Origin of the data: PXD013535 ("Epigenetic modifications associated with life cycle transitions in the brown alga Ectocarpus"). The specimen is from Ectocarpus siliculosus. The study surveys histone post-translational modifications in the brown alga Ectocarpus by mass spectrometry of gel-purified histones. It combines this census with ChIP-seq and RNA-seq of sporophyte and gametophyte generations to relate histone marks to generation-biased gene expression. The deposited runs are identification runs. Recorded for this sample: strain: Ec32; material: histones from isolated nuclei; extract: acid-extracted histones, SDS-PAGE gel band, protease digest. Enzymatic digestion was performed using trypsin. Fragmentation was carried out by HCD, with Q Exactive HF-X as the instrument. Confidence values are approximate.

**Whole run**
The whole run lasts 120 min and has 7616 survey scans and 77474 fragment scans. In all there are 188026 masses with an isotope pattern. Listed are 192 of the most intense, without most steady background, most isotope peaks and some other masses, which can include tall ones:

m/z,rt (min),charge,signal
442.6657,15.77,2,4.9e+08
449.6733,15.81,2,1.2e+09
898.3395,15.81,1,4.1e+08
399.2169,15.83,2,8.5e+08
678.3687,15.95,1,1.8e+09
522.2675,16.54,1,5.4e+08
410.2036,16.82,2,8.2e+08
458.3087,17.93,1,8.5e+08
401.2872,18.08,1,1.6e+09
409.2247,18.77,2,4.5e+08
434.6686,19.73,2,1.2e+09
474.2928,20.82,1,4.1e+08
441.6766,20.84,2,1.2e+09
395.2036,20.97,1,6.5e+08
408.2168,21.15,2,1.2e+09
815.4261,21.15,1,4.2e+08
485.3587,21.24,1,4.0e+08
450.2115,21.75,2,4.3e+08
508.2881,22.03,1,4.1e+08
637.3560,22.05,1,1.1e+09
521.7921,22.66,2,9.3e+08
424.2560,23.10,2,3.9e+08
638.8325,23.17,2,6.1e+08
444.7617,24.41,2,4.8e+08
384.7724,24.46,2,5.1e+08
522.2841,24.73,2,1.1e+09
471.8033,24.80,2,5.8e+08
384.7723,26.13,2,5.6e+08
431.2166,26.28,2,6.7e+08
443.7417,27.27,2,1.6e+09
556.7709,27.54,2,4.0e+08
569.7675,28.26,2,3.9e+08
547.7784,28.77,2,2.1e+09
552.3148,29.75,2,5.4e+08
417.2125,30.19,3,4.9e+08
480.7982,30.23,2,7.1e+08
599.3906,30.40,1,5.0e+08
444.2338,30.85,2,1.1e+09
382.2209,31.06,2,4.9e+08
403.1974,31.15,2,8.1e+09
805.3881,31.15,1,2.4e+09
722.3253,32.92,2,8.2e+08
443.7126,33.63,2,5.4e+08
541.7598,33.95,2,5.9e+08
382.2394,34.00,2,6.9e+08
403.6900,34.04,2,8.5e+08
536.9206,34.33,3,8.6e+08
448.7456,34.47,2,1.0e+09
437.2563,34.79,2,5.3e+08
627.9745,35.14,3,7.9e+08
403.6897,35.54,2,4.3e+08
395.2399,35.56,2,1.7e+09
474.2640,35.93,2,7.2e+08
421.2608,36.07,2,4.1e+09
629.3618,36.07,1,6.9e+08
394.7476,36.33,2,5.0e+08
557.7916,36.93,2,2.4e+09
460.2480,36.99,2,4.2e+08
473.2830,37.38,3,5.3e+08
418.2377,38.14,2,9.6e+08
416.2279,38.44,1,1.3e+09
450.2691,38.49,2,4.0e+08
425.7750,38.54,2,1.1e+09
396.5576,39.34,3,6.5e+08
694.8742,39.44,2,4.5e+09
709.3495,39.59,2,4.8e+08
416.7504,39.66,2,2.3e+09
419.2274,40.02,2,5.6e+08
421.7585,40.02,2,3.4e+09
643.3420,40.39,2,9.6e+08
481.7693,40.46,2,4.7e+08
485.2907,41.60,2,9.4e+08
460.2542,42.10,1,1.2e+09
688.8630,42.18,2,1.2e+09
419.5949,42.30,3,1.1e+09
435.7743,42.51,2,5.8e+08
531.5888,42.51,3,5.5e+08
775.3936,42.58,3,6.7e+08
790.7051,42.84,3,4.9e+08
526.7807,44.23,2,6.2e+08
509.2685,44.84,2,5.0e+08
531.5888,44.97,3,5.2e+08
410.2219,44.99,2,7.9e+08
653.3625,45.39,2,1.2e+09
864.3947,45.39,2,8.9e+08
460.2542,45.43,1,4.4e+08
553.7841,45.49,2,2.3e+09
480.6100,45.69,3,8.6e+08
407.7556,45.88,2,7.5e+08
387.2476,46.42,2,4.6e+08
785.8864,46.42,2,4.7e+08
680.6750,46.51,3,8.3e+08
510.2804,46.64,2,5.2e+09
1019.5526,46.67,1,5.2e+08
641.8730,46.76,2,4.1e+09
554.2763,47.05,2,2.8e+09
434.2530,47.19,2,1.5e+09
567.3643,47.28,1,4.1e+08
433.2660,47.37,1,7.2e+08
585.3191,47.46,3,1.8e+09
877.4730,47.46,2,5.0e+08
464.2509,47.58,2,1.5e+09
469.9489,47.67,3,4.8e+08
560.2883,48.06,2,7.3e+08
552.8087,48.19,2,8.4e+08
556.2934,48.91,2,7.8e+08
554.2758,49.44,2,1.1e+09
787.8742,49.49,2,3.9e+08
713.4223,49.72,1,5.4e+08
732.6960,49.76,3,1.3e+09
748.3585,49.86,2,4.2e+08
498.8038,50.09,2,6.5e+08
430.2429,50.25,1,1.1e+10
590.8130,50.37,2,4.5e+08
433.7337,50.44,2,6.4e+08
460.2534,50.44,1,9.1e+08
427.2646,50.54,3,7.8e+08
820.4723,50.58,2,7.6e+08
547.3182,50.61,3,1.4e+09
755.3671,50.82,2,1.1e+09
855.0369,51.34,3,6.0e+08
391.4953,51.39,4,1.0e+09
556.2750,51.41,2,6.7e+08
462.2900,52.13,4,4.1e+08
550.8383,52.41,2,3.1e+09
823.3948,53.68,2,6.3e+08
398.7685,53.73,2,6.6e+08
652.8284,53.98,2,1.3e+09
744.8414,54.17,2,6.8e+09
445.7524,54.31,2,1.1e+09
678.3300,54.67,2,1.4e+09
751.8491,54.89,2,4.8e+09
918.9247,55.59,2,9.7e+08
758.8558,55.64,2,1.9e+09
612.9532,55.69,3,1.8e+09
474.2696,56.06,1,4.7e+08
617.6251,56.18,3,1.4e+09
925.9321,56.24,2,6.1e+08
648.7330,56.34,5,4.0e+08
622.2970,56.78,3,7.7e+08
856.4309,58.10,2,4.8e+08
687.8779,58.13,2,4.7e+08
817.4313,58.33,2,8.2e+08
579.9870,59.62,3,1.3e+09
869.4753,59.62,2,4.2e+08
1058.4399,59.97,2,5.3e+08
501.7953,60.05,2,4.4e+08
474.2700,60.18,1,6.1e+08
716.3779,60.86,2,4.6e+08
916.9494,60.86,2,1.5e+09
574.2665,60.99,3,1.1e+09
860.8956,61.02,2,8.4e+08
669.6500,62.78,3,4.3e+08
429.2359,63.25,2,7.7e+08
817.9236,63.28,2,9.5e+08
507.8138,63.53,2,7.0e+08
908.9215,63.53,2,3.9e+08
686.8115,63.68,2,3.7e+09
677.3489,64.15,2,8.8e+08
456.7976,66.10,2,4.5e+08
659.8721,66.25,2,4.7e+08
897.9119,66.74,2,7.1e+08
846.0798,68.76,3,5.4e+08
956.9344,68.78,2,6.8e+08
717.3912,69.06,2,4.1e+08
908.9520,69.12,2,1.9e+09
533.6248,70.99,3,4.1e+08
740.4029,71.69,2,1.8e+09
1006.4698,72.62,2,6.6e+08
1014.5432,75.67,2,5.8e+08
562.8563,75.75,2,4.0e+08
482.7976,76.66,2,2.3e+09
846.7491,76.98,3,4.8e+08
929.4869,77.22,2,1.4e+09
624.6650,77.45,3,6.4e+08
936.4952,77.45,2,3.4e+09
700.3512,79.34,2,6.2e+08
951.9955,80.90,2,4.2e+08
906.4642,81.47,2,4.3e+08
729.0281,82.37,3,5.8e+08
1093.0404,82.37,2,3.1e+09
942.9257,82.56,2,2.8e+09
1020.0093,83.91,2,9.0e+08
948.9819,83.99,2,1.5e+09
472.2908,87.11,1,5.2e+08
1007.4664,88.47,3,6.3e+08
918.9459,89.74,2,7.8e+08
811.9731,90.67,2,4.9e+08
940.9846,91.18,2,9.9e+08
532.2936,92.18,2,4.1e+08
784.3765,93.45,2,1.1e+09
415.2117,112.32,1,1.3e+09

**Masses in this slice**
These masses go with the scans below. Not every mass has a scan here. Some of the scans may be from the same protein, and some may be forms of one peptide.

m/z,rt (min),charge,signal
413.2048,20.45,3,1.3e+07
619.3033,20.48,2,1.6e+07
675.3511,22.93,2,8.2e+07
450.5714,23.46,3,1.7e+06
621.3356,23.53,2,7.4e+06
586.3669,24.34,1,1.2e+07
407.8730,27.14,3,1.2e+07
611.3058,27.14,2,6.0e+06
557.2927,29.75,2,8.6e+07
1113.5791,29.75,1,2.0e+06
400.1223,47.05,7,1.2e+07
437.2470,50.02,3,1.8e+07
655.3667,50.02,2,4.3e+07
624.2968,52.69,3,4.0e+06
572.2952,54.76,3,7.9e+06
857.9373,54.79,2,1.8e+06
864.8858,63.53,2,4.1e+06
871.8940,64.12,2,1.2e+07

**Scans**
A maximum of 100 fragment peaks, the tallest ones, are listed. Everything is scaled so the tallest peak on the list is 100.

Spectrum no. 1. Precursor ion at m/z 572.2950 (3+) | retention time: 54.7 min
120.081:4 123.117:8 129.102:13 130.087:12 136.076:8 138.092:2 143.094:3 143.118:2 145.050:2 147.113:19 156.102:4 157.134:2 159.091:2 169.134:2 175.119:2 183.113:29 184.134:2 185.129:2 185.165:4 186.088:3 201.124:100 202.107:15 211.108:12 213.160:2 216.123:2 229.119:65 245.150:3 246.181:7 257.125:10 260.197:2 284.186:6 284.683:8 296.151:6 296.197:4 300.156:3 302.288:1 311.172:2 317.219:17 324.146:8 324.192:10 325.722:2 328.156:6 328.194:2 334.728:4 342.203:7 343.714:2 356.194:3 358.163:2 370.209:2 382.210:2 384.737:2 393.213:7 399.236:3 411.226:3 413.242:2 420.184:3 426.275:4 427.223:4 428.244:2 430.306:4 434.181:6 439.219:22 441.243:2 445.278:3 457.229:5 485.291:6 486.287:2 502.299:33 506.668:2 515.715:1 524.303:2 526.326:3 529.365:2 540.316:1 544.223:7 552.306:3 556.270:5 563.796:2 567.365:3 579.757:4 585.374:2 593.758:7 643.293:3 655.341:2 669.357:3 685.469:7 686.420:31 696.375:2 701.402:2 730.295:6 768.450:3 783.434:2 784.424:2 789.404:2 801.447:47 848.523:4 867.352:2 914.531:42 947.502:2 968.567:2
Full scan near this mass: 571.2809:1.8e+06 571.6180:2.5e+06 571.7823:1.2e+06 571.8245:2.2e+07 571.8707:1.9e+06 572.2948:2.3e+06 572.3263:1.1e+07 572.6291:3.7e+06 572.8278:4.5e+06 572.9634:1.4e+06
Possible sequences: {"HWYENHYGVVIGLK": "confident"}
Matched peaks: 129.102: y1-H2O, 130.087: y1-NH3, 136.076: imm Y, 147.113: y1, 159.091: imm W, 260.197: y2, 296.151: a2, 317.219: y3, 324.146: b2, 430.306: y4, 434.181: b6²⁺, 515.715: b7²⁺, 544.223: b8²⁺, 593.758: b9²⁺, 643.293: b10²⁺, 696.375: y12²⁺, 730.295: b5, 789.404: y13²⁺, 848.523: y8, 867.352: b6
Probably co-isolated: EVLDLAGQAVK (2+, m/z 571.82): 229.119: b2, 246.181: y2, 342.203: b3, 445.278: y4, 457.229: b4, 502.299: y5, 686.420: y7, 801.447: y8, 914.531: y9

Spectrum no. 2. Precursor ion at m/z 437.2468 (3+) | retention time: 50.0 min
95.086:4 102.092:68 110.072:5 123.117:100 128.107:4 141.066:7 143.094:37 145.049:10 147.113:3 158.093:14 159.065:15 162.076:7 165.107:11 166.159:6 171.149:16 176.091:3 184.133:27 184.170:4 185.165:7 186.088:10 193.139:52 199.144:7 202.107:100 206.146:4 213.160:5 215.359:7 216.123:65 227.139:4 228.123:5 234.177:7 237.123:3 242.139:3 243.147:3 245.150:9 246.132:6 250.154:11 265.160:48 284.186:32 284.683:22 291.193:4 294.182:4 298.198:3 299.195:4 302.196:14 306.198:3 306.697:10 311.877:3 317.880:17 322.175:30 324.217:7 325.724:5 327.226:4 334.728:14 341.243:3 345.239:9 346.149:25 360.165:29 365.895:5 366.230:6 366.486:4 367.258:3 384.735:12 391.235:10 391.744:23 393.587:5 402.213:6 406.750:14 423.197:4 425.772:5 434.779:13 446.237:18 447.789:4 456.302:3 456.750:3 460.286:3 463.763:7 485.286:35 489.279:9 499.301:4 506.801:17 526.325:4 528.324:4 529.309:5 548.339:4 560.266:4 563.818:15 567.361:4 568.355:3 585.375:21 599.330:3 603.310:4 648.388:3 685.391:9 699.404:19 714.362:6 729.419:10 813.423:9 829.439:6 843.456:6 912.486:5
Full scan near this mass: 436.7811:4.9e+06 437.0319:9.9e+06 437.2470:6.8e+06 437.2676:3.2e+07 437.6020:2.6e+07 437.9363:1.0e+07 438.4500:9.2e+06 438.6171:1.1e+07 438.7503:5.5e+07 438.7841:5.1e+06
Possible sequences: {"NAIVVVDAHPFK": "probable"}
Matched peaks: 110.072: imm H, 147.113: y1, 158.093: a2, 186.088: b2, 294.182: y2, 391.235: y3, 456.750: y8²⁺, 599.330: y5, 714.362: y6, 813.423: y7, 912.486: y8

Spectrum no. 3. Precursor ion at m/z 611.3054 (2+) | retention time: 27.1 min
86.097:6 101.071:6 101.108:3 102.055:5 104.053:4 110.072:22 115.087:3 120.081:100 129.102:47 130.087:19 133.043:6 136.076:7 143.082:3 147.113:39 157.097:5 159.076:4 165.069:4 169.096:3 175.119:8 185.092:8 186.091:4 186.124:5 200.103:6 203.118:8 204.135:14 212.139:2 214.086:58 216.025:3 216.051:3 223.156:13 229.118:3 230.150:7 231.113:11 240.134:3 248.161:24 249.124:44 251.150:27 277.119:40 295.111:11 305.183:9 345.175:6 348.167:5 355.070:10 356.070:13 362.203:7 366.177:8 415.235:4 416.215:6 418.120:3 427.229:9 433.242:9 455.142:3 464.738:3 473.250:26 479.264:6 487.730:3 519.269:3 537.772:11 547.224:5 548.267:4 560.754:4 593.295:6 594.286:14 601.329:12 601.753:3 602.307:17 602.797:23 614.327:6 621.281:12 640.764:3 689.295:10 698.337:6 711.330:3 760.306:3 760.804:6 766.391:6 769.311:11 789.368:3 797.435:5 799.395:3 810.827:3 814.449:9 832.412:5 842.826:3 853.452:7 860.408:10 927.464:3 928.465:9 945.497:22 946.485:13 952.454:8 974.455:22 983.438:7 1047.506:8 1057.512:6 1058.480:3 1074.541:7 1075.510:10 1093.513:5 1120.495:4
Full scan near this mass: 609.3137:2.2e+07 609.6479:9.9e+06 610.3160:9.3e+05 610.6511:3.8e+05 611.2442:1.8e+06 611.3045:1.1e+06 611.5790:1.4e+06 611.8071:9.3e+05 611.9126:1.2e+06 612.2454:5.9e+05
Possible sequences: {"FEMGRPAANTK": "confident"}
Matched peaks: 101.108: imm K, 102.055: imm E, 104.053: imm M, 115.087: AA-CO internal, 120.081: imm F, 129.102: y1-H2O, 130.087: y1-NH3, 143.082: AA internal, 147.113: y1, 169.096: PA internal, 230.150: y2-H2O, 240.134: PAA internal, 248.161: y2, 249.124: a2, 277.119: b2, 345.175: y3-NH3, 362.203: y3, 415.235: y4-H2O, 416.215: y4-NH3, 433.242: y4, 464.738: y9-NH3²⁺, 473.250: y9²⁺, 487.730: b9²⁺, 537.772: y10²⁺, 601.329: y6, 602.307: p-H2O²⁺, 602.797: p-NH3²⁺, 621.281: b5, 789.368: b7, 797.435: y8-NH3, 814.449: y8, 832.412: a8, 860.408: b8, 928.465: y9-NH3, 945.497: y9, 974.455: b9, 1047.506: a10, 1057.512: y10-NH3, 1058.480: b10-NH3, 1074.541: y10, 1075.510: b10
Probably co-isolated: FM[Oxidation]C[Carbamidomethyl]PC[Carbamidomethyl]HGSQYDQTGK (3+, m/z 611.24): 204.135: y2, 295.111: b2, 305.183: y3, 455.142: b3, 548.267: y5, 711.330: y6, 983.438: y9, 1120.495: y10

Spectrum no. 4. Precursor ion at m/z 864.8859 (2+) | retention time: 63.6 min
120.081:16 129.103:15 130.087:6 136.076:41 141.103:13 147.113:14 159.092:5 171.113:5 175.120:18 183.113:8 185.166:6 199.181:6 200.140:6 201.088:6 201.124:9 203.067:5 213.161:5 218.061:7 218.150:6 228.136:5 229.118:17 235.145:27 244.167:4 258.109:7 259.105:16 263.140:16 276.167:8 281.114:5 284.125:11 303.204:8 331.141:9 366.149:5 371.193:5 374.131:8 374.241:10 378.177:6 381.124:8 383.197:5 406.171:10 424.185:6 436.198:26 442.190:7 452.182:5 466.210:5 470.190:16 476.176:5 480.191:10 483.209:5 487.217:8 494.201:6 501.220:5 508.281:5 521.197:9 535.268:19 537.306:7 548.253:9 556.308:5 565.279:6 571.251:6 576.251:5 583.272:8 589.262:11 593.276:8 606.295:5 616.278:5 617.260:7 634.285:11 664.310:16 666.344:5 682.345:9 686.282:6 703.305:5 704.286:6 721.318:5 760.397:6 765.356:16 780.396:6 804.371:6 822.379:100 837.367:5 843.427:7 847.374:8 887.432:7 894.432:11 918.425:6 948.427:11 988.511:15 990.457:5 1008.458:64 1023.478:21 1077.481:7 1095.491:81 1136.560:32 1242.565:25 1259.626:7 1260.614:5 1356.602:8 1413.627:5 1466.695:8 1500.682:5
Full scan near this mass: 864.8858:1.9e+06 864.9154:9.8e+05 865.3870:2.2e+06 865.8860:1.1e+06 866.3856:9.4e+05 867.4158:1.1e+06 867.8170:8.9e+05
Possible sequences: {"LDSGNFSWGTEVC[Carbamidomethyl]TR": "confident"}
Matched peaks: 120.081: imm F, 159.092: imm W, 175.120: y1, 201.124: a2, 203.067: DS internal, 229.118: b2, 259.105: SGN internal, 276.167: y2, 331.141: SWG internal, 374.131: DSGN internal, 406.171: SGNF internal, 436.198: y3, 470.190: b5-NH3, 487.217: b5, 535.268: y4, 548.253: y9²⁺, 616.278: b6-H2O, 617.260: b6-NH3, 634.285: b6, 664.310: y5, 703.305: b7-H2O, 704.286: b7-NH3, 721.318: b7, 765.356: y6, 804.371: y7-H2O, 822.379: y7, 990.457: y8-H2O, 1008.458: y8, 1077.481: y9-H2O, 1095.491: y9, 1242.565: y10, 1356.602: y11, 1413.627: y12

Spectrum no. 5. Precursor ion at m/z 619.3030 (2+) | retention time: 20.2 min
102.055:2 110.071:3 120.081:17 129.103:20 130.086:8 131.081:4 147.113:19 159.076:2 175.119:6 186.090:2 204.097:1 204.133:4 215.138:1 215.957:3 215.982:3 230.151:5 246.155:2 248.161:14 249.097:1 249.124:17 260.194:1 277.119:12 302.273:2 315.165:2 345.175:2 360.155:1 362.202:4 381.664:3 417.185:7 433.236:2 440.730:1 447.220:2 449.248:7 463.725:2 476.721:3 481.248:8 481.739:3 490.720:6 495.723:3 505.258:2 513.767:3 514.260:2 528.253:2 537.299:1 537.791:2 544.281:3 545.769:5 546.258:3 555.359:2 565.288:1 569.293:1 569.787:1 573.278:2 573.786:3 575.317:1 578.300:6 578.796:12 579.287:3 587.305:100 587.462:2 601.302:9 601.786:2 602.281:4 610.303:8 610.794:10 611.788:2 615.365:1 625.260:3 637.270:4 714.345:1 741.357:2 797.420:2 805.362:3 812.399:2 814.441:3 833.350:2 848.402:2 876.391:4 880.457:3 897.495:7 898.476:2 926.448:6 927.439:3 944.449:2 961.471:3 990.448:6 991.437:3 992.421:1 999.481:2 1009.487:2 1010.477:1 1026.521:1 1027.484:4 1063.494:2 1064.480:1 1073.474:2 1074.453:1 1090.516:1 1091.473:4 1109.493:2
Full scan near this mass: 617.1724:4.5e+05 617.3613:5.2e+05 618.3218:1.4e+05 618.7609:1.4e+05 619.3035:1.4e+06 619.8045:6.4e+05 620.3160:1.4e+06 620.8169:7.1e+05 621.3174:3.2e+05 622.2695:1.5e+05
Compared with scan 3, this peptide measures about 16.00 Da heavier. Recurring here: that scan's b2, y1, y2, y3, y4 and y8. Shifted by that mass, divided by the ion's charge: scan 3's b5 to 637.270, b7 to 805.362, b8 to 876.391, b9 to 990.448, b9²⁺ to 495.723.
Possible sequences: {"FEM[Oxidation]GRPAANTK": "confident"}
Matched peaks: 102.055: imm E, 120.081: imm F, 129.103: y1-H2O, 130.086: y1-NH3, 147.113: y1, 230.151: y2-H2O, 248.161: y2, 249.124: a2, 277.119: b2, 345.175: y3-NH3, 360.155: b3-CH4SO, 362.202: y3, 433.236: y4, 449.248: y9-CH4SO²⁺, 481.248: y9²⁺, 495.723: b9²⁺, 513.767: y10-CH4SO²⁺, 545.769: y10²⁺, 546.258: b10²⁺, 573.278: b5-CH4SO, 587.305: p-CH4SO²⁺, 610.303: p-H2O²⁺, 610.794: p-NH3²⁺, 637.270: b5, 797.420: y8-NH3, 805.362: b7, 812.399: b8-CH4SO, 814.441: y8, 848.402: a8, 876.391: b8, 926.448: b9-CH4SO, 944.449: y9-NH3, 961.471: y9, 990.448: b9, 1026.521: y10-CH4SO, 1027.484: b10-CH4SO, 1063.494: a10, 1073.474: b10-H2O, 1074.453: b10-NH3, 1090.516: y10, 1091.473: b10

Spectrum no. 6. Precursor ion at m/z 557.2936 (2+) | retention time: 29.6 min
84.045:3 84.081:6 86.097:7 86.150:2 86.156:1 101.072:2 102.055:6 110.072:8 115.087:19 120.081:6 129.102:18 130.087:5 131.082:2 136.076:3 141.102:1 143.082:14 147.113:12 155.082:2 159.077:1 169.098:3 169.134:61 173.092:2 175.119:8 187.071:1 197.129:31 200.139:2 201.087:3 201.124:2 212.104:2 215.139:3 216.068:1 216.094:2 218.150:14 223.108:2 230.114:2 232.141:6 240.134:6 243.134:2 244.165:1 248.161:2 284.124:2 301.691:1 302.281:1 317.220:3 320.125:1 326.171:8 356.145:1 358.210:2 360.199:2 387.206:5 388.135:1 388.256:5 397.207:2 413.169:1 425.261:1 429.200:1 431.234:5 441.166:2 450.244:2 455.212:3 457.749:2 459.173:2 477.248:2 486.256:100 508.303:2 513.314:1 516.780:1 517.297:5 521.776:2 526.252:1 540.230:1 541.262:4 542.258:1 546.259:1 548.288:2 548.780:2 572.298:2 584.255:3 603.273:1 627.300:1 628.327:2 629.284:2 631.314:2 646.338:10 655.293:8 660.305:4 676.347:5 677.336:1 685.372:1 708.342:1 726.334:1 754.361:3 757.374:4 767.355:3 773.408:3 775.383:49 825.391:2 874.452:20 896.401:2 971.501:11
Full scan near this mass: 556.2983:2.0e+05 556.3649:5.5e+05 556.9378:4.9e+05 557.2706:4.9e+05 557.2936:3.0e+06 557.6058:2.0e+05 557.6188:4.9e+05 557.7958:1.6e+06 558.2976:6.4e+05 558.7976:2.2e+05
Possible sequences: {"AAPVEEEAVAK": "confident"}
Matched peaks: 84.045: imm E-H2O, 84.081: imm K-NH3, 102.055: imm E, 115.087: a2, 129.102: y1-H2O, 130.087: y1-NH3, 141.102: AP-CO internal, 143.082: b2, 147.113: y1, 169.098: AP internal, 169.134: PV-CO internal, 173.092: EA-CO internal, 197.129: PV internal, 200.139: y2-H2O, 201.087: EA internal, 201.124: y2-NH3, 218.150: y2, 240.134: b3, 317.220: y3, 326.171: PVE internal, 388.135: EEE internal, 388.256: y4, 397.207: APVE internal, 429.200: EEAV internal, 455.212: PVEE internal, 459.173: EEEA internal, 477.248: y9-H2O²⁺, 486.256: y9²⁺, 517.297: y5, 521.776: y10²⁺, 548.288: p-H2O²⁺, 548.780: p-NH3²⁺, 584.255: PVEEE internal, 628.327: y6-H2O, 646.338: y6, 655.293: PVEEEA internal, 726.334: b7, 757.374: y7-H2O, 775.383: y7, 874.452: y8, 971.501: y9

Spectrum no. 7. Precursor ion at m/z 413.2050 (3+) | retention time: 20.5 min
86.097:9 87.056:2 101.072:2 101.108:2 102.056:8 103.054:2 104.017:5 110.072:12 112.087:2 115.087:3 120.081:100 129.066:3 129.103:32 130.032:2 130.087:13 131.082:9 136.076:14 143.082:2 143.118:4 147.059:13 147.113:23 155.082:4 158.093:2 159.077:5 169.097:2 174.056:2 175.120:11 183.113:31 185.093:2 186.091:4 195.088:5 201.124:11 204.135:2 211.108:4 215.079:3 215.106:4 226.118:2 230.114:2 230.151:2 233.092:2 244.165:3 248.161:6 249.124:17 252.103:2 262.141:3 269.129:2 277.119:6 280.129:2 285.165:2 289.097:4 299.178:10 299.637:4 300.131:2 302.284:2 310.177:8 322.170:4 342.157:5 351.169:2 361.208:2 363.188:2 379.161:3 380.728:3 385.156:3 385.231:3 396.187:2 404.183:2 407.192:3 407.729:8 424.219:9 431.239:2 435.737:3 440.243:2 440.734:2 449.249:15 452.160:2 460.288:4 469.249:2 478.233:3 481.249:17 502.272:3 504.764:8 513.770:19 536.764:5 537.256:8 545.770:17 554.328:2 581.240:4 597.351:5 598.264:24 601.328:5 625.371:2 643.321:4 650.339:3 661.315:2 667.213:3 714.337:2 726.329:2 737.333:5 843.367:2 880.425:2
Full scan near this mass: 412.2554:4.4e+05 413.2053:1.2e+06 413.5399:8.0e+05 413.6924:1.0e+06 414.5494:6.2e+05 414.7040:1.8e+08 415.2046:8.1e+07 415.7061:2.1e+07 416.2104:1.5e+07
The same neutral mass as scan 5, at another charge and at about the same time. Recurring here: scan 5's b2, y1, y2, y9²⁺ and y10²⁺.
Possible sequences: {"FEM[Oxidation]GRPAANTK": "confident"}
Matched peaks: 87.056: imm N, 101.108: imm K, 102.056: imm E, 112.087: imm R-NH3, 120.081: imm F, 129.103: y1-H2O, 130.087: y1-NH3, 147.113: y1, 230.151: y2-H2O, 248.161: y2, 249.124: a2, 277.119: b2, 407.729: y8²⁺, 449.249: y9-CH4SO²⁺, 481.249: y9²⁺, 513.770: y10-CH4SO²⁺, 536.764: y10-H2O²⁺, 537.256: y10-NH3²⁺, 545.770: y10²⁺, 601.328: y6

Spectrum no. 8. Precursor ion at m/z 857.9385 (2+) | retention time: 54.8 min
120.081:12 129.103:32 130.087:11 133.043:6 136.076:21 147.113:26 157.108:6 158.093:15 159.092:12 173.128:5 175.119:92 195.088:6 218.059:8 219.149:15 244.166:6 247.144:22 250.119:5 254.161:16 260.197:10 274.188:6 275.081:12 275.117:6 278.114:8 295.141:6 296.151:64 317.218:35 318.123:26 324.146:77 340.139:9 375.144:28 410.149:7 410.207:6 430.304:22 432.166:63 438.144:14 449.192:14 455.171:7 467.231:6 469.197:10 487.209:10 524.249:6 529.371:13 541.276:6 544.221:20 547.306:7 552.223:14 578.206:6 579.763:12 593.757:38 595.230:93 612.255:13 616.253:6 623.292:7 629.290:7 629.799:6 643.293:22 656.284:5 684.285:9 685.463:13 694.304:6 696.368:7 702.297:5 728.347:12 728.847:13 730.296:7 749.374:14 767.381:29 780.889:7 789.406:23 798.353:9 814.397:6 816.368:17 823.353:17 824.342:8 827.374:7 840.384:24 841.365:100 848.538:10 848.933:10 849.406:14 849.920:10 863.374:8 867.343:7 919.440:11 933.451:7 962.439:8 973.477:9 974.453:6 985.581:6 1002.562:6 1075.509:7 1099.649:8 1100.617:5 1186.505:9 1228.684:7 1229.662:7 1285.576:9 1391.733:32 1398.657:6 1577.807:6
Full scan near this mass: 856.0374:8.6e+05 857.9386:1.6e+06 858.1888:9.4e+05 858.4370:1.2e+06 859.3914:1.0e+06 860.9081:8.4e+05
Same neutral mass as scan 1, in a different charge state and at about the same time. Recurring here: that scan's b9²⁺, b10²⁺, y1, y2, y3, y4, y12²⁺ and y13²⁺.
Possible sequences: {"HWYENHYGVVIGLK": "confident"}
Matched peaks: 129.103: y1-H2O, 130.087: y1-NH3, 136.076: imm Y, 147.113: y1, 159.092: imm W, 260.197: y2, 296.151: a2, 317.218: y3, 324.146: b2, 430.304: y4, 469.197: b3-H2O, 487.209: b3, 529.371: y5, 544.221: b8²⁺, 593.757: b9²⁺, 616.253: b4, 643.293: b10²⁺, 685.463: y7, 696.368: y12²⁺, 702.297: a5, 728.347: b12²⁺, 728.847: b12²⁺ isotope, 730.296: b5, 780.889: y13-NH3²⁺, 789.406: y13²⁺, 848.933: p-H2O²⁺, 867.343: b6, 985.581: y9, 1186.505: b9, 1228.684: y11, 1285.576: b10, 1391.733: y12, 1398.657: b11, 1577.807: y13

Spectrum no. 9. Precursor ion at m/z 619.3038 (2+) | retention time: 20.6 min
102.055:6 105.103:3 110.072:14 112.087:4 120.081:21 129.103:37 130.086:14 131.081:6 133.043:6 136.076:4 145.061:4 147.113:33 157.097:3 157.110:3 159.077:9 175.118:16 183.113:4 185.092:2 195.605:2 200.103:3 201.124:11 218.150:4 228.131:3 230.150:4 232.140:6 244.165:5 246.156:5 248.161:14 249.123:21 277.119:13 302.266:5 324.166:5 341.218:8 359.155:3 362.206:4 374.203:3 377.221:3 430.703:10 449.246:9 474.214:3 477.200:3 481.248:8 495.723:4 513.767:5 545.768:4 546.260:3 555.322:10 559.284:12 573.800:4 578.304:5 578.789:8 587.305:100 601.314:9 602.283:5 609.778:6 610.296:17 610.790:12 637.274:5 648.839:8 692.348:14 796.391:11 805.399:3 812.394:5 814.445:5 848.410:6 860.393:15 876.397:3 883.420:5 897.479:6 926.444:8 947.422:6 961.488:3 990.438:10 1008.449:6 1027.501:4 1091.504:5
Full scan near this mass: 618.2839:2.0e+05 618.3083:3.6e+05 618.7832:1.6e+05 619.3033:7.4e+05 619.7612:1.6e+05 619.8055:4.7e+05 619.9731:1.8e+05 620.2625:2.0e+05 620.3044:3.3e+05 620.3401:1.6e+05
Same neutral mass as scan 7, at another charge and at about the same time. Recurring here: scan 7's b2, y1, y2, y9²⁺ and y10²⁺.
Possible sequences: {"FEM[Oxidation]GRPAANTK": "confident"}
Matched peaks: 102.055: imm E, 112.087: imm R-NH3, 120.081: imm F, 129.103: y1-H2O, 130.086: y1-NH3, 147.113: y1, 230.150: y2-H2O, 248.161: y2, 249.123: a2, 277.119: b2, 359.155: b6-NH3²⁺, 362.206: y3, 449.246: y9-CH4SO²⁺, 481.248: y9²⁺, 495.723: b9²⁺, 513.767: y10-CH4SO²⁺, 545.768: y10²⁺, 546.260: b10²⁺, 587.305: p-CH4SO²⁺, 610.296: p-H2O²⁺, 610.790: p-NH3²⁺, 637.274: b5, 814.445: y8, 848.410: a8, 876.397: b8, 926.444: b9-CH4SO, 961.488: y9, 990.438: b9, 1027.501: b10-CH4SO, 1091.504: b10

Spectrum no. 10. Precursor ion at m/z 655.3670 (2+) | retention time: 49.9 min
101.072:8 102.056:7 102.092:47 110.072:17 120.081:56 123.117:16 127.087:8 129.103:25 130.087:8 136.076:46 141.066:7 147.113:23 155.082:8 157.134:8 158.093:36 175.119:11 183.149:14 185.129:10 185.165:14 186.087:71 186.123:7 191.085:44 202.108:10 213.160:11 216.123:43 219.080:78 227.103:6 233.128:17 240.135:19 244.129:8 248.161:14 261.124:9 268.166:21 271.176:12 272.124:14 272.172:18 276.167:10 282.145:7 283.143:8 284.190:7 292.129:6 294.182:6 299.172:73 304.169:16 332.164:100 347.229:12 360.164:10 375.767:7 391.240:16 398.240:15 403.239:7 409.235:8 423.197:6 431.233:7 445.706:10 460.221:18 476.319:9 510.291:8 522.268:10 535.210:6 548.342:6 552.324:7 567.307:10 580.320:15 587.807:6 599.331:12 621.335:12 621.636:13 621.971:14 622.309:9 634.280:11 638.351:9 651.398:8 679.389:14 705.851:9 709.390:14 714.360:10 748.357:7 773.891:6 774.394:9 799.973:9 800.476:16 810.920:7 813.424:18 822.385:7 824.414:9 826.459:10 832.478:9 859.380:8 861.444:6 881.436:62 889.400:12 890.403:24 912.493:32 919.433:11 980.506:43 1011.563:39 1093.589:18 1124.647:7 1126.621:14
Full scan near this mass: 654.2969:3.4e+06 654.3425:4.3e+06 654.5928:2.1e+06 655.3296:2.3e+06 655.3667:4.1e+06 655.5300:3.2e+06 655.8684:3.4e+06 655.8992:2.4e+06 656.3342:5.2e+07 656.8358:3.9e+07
The same neutral mass as scan 2, at another charge and at about the same time. Recurring here: scan 2's b2, y1, y2, y5, y6, y7 and y8.
Possible sequences: {"NAIVVVDAHPFK": "confident"}
Matched peaks: 110.072: imm H, 120.081: imm F, 129.103: y1-H2O, 130.087: y1-NH3, 147.113: y1, 158.093: a2, 186.087: b2, 271.176: a3, 282.145: b3-NH3, 294.182: y2, 299.172: b3, 398.240: b4, 423.197: VDAH internal, 599.331: y5, 714.360: y6, 813.424: y7, 912.493: y8, 1011.563: y9, 1124.647: y10
Probably co-isolated: M[Oxidation]ALVGDAAGYVTK (2+, m/z 656.33): 219.080: b2, 248.161: y2, 332.164: b3, 347.229: y3, 431.233: b4, 510.291: y4, 638.351: y6, 709.390: y7, 824.414: y8, 881.436: y9, 980.506: y10, 1093.589: y11

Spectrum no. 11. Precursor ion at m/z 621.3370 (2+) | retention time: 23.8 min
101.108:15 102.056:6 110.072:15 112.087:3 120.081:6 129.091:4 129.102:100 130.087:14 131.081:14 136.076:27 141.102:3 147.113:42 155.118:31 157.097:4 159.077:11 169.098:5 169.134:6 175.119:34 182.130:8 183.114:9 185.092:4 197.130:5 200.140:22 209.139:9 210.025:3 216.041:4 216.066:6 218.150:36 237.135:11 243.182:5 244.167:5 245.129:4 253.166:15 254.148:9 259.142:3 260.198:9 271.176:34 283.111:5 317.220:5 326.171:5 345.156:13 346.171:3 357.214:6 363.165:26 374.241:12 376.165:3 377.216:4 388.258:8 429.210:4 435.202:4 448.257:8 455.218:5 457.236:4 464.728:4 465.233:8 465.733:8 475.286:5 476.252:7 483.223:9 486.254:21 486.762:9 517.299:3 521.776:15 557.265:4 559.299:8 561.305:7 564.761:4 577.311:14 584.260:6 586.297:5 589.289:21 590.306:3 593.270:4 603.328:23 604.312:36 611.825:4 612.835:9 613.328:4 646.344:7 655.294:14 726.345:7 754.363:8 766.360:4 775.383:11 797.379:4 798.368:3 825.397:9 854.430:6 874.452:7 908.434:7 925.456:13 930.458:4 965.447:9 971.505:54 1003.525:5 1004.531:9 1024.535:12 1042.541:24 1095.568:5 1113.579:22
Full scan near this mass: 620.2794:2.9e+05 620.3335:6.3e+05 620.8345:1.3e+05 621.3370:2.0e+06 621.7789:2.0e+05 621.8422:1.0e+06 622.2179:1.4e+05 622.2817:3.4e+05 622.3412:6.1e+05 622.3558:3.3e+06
Against scan 6, the neutral mass is about 128.09 Da heavier. Shared peaks include scan 6's y4, y5, y6, y7, y8, y9, y9²⁺ and y10²⁺. Moved by the same mass: that scan's b2 to 271.176 (b3 here), b7 to 854.430 (b8 here).
Possible sequences: {"KAAPVEEEAVAK": "probable"}
Matched peaks: 101.108: a1, 102.056: imm E, 129.102: y1-H2O, 130.087: y1-NH3, 147.113: y1, 182.130: b2-H2O, 183.114: b2-NH3, 200.140: b2, 218.150: y2, 243.182: a3, 253.166: b3-H2O, 254.148: b3-NH3, 271.176: b3, 317.220: y3, 326.171: PVE internal, 388.258: y4, 486.254: y9²⁺, 517.299: y5, 521.776: y10²⁺, 584.260: PVEEE internal, 612.835: p-NH3²⁺, 646.344: y6, 655.294: PVEEEA internal, 775.383: y7, 854.430: b8, 874.452: y8, 908.434: b9-NH3, 925.456: b9, 971.505: y9, 1024.535: b10, 1042.541: y10, 1095.568: b11, 1113.579: y11

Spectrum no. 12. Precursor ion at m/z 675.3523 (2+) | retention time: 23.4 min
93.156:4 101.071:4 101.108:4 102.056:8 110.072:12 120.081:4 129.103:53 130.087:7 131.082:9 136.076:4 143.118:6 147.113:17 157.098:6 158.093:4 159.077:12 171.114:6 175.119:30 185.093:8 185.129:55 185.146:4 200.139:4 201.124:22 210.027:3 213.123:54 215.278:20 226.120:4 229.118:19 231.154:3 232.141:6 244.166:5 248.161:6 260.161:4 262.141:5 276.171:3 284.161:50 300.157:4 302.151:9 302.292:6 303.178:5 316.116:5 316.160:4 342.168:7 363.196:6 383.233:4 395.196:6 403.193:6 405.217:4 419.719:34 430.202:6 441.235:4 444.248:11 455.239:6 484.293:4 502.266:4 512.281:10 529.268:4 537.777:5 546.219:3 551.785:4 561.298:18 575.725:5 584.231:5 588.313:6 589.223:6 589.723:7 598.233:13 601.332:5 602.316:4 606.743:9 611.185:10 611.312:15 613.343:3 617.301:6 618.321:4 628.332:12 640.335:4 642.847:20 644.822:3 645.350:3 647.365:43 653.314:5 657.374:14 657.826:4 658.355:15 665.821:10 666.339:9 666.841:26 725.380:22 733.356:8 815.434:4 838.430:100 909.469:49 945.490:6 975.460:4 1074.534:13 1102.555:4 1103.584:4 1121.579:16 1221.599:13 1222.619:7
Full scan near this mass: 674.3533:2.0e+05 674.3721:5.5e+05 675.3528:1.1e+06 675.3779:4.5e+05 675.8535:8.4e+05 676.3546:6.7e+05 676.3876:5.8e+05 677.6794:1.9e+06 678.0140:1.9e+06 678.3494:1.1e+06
Relative to scan 3, this peptide measures about 128.09 Da heavier. Shared peaks include scan 3's y1, y2, y6, y9, y10 and y10²⁺. Shifted by that mass, divided by the ion's charge: scan 3's b2 to 405.217 (b3 here), b9 to 1102.555 (b10 here), b9²⁺ to 551.785 (b10²⁺ here).
Possible sequences: {"KFEMGRPAANTK": "probable"}
Matched peaks: 101.108: a1, 102.056: imm E, 120.081: imm F, 129.103: y1-H2O, 130.087: y1-NH3, 147.113: y1, 248.161: y2, 276.171: b2, 405.217: b3, 529.268: y10-NH3²⁺, 537.777: y10²⁺, 551.785: b10²⁺, 601.332: y6, 611.312: y11²⁺, 666.339: p-H2O²⁺, 666.841: p-NH3²⁺, 945.490: y9, 1074.534: y10, 1102.555: b10, 1221.599: y11

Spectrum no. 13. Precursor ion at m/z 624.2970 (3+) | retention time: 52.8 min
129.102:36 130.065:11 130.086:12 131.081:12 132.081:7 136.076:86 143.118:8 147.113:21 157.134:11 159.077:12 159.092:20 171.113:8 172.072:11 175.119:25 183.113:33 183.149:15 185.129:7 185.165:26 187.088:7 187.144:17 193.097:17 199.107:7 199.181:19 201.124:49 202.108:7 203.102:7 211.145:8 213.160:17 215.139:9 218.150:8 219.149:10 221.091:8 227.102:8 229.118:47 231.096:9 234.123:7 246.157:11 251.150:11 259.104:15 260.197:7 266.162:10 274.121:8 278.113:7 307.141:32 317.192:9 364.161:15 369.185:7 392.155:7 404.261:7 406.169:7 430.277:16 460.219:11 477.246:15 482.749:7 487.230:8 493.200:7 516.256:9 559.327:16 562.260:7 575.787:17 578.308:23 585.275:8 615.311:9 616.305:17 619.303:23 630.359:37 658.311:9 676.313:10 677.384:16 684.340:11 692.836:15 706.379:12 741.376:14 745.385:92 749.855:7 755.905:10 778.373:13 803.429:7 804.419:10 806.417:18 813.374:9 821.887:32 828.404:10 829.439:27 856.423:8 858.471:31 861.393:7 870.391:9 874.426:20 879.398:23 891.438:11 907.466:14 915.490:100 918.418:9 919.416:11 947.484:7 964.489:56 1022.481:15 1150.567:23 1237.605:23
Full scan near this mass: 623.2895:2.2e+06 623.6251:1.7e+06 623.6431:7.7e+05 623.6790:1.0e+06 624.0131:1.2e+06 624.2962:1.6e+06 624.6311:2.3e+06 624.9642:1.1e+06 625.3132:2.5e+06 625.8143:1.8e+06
Compared with scan 4, this peptide measures about 142.11 Da heavier. Shared peaks include that scan's b2. Shifted by that mass: that scan's y3 to 578.308 (y4 here), y5 to 806.417 (y6 here), y6 to 907.466 (y7 here), y7 to 964.489 (y8 here), y8 to 1150.567 (y9 here).
Possible sequences: {"LDSGNFSWGTEVC[Propionamide]TRK": "probable"}
Matched peaks: 129.102: y1-H2O, 130.086: y1-NH3, 147.113: y1, 159.092: imm W, 201.124: a2, 229.118: b2, 259.104: SGN internal, 404.261: y3, 482.749: y8²⁺, 575.787: y9²⁺, 578.308: y4, 619.303: y10²⁺, 692.836: y11²⁺, 749.855: y12²⁺, 778.373: y13²⁺, 806.417: y6, 813.374: y14-NH3²⁺, 821.887: y14²⁺, 870.391: y15-H2O²⁺, 879.398: y15²⁺, 907.466: y7, 964.489: y8, 1150.567: y9, 1237.605: y10

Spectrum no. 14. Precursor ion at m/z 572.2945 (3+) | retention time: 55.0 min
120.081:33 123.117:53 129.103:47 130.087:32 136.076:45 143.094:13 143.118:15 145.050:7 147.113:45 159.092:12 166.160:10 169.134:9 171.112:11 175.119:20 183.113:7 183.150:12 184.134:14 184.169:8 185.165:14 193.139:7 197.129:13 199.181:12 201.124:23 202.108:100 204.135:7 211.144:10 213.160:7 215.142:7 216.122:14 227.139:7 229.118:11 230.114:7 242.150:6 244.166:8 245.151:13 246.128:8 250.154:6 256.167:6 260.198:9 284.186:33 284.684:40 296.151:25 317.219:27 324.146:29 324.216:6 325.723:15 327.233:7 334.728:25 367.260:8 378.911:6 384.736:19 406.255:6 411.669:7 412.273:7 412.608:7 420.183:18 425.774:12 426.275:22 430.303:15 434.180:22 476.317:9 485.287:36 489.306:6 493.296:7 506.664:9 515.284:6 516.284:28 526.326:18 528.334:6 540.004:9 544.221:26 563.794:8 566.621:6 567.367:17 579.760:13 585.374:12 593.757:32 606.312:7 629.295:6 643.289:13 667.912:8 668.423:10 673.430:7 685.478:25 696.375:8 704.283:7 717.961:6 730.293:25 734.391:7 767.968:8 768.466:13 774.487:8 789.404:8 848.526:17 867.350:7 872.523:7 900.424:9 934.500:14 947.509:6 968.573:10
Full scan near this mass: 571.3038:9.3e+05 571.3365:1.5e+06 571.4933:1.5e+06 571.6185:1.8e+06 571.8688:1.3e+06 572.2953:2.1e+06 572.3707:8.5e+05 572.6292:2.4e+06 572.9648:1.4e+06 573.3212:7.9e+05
The same neutral mass as scan 8, at another charge and at about the same time. Shared peaks include that scan's b9²⁺, b10²⁺, y1, y2, y3, y4, y12²⁺ and y13²⁺.
Possible sequences: {"HWYENHYGVVIGLK": "confident"}
Matched peaks: 129.103: y1-H2O, 130.087: y1-NH3, 136.076: imm Y, 147.113: y1, 159.092: imm W, 256.167: GVV internal, 260.198: y2, 296.151: a2, 317.219: y3, 324.146: b2, 430.303: y4, 434.180: b6²⁺, 493.296: y9²⁺, 544.221: b8²⁺, 566.621: p-NH3³⁺, 593.757: b9²⁺, 643.289: b10²⁺, 696.375: y12²⁺, 730.293: b5, 789.404: y13²⁺, 848.526: y8, 867.350: b6

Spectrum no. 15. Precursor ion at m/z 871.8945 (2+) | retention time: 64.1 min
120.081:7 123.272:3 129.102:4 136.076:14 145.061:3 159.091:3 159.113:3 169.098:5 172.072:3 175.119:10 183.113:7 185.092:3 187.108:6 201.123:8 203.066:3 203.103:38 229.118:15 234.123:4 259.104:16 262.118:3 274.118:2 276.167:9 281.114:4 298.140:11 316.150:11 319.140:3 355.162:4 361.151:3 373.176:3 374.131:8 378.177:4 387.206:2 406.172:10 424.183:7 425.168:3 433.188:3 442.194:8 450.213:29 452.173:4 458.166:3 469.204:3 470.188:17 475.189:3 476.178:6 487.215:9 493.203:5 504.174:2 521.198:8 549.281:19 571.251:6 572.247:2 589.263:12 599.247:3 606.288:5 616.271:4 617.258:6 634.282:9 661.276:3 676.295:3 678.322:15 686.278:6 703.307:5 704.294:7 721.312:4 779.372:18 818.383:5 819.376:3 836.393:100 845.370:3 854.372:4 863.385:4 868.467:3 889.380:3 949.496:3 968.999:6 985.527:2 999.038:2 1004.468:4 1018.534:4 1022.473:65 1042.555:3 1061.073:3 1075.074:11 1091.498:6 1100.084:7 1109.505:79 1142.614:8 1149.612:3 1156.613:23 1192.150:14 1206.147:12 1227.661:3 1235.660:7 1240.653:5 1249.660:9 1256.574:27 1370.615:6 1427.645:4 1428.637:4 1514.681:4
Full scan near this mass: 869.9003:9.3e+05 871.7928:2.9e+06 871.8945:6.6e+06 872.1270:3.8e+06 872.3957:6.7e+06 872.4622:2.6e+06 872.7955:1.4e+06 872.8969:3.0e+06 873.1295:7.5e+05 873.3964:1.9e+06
Relative to scan 4, the neutral mass is about 14.02 Da heavier. Recurring here: that scan's b2, b5, b6, b7, y1 and y2. Moved by the same mass: scan 4's y3 to 450.213, y4 to 549.281, y5 to 678.322, y6 to 779.372, y7 to 836.393.
Possible sequences: {"LDSGNFSWGTEVC[Propionamide]TR": "probable"}
Matched peaks: 120.081: imm F, 145.061: SG internal, 159.091: imm W, 172.072: GN internal, 175.119: y1, 201.123: a2, 203.066: DS internal, 229.118: b2, 234.123: NF-CO internal, 259.104: SGN internal, 262.118: NF internal, 274.118: SW internal, 276.167: y2, 298.140: b3-H2O, 316.150: b3, 319.140: GNF internal, 355.162: b4-H2O, 373.176: b4, 374.131: DSGN internal, 406.172: SGNF internal, 433.188: y3-NH3, 450.213: y3, 469.204: b5-H2O, 470.188: b5-NH3, 487.215: b5, 549.281: y4, 606.288: a6, 616.271: b6-H2O, 617.258: b6-NH3, 634.282: b6, 678.322: y5, 703.307: b7-H2O, 704.294: b7-NH3, 721.312: b7, 779.372: y6, 818.383: y7-H2O, 836.393: y7, 863.385: p-NH3²⁺, 889.380: b8-H2O, 1004.468: y8-H2O, 1022.473: y8, 1091.498: y9-H2O, 1109.505: y9, 1256.574: y10, 1370.615: y11, 1427.645: y12, 1428.637: y12 isotope, 1514.681: y13

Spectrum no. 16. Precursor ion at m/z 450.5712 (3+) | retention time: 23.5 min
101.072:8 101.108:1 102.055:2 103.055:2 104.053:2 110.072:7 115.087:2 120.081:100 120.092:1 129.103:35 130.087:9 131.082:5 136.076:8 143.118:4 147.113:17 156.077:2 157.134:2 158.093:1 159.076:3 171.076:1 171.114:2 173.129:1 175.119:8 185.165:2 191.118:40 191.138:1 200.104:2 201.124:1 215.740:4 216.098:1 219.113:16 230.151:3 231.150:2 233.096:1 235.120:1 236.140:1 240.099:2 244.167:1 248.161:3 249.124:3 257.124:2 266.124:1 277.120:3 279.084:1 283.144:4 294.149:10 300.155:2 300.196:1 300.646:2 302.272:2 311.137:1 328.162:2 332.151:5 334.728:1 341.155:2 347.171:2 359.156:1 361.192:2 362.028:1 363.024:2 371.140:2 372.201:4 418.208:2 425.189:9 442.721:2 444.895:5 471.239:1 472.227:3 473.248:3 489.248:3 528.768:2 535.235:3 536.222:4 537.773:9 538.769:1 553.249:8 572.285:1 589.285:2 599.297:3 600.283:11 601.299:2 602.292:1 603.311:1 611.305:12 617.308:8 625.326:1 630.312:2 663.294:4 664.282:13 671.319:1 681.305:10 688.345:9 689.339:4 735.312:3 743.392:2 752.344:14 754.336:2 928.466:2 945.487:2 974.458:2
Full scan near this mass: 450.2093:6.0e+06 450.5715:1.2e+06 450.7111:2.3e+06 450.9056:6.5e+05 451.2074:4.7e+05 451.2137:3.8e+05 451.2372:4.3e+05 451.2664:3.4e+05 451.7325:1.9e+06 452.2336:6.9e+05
Same neutral mass as scan 12, in a different charge state and at about the same time. Recurring here: that scan's y1, y2, y9, y10²⁺ and y11²⁺.
Possible sequences: {"KFEMGRPAANTK": "probable"}
Matched peaks: 101.108: a1, 102.055: imm E, 104.053: imm M, 120.081: imm F, 129.103: y1-H2O, 130.087: y1-NH3, 147.113: y1, 230.151: y2-H2O, 248.161: y2, 257.124: AAN internal, 444.895: p-NH3³⁺, 473.248: y9²⁺, 528.768: y10-H2O²⁺, 537.773: y10²⁺, 602.292: b11²⁺, 611.305: y11²⁺, 928.466: y9-NH3, 945.487: y9
Probably co-isolated: FAQQMM[Oxidation]K (2+, m/z 450.21): 219.113: b2, 294.149: y2, 347.171: b3, 425.189: y3, 553.249: y4, 681.305: y5, 752.344: y6

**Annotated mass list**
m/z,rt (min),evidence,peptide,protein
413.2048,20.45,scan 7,FEM[Oxidation]GRPAANTK,40S ribosomal protein S8 (D7FHG3)
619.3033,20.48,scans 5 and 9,FEM[Oxidation]GRPAANTK,40S ribosomal protein S8 (D7FHG3)
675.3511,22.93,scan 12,KFEMGRPAANTK,40S ribosomal protein S8 (D7FHG3)
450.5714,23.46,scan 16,KFEMGRPAANTK,40S ribosomal protein S8 (D7FHG3)
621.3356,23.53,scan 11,KAAPVEEEAVAK,40S ribosomal protein S8 (D7FHG3)
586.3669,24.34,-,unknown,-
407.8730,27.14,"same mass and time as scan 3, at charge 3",FEMGRPAANTK,40S ribosomal protein S8 (D7FHG3)
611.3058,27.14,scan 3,FEMGRPAANTK,40S ribosomal protein S8 (D7FHG3)
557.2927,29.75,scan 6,AAPVEEEAVAK,40S ribosomal protein S8 (D7FHG3)
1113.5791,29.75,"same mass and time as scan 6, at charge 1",AAPVEEEAVAK,40S ribosomal protein S8 (D7FHG3)
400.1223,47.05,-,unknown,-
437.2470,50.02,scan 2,NAIVVVDAHPFK,40S ribosomal protein S8 (D7FHG3)
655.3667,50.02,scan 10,NAIVVVDAHPFK,40S ribosomal protein S8 (D7FHG3)
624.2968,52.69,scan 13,LDSGNFSWGTEVC[Propionamide]TRK,40S ribosomal protein S8 (D7FHG3)
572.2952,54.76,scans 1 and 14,HWYENHYGVVIGLK,40S ribosomal protein S8 (D7FHG3)
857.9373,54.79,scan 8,HWYENHYGVVIGLK,40S ribosomal protein S8 (D7FHG3)
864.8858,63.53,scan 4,LDSGNFSWGTEVC[Carbamidomethyl]TR,40S ribosomal protein S8 (D7FHG3)
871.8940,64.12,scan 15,LDSGNFSWGTEVC[Propionamide]TR,40S ribosomal protein S8 (D7FHG3)

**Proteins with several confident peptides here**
- Scans 1, 2, 3, 4, 5, 6, 7, 8, 9, 10, 11, 12, 13, 14, 15 and 16: 8 peptides of 40S ribosomal protein S8 (Esi_0108_0022, D7FHG3). These scans cover residues 26-37, 60-75, 99-124 and 128-139 of its 206 residues.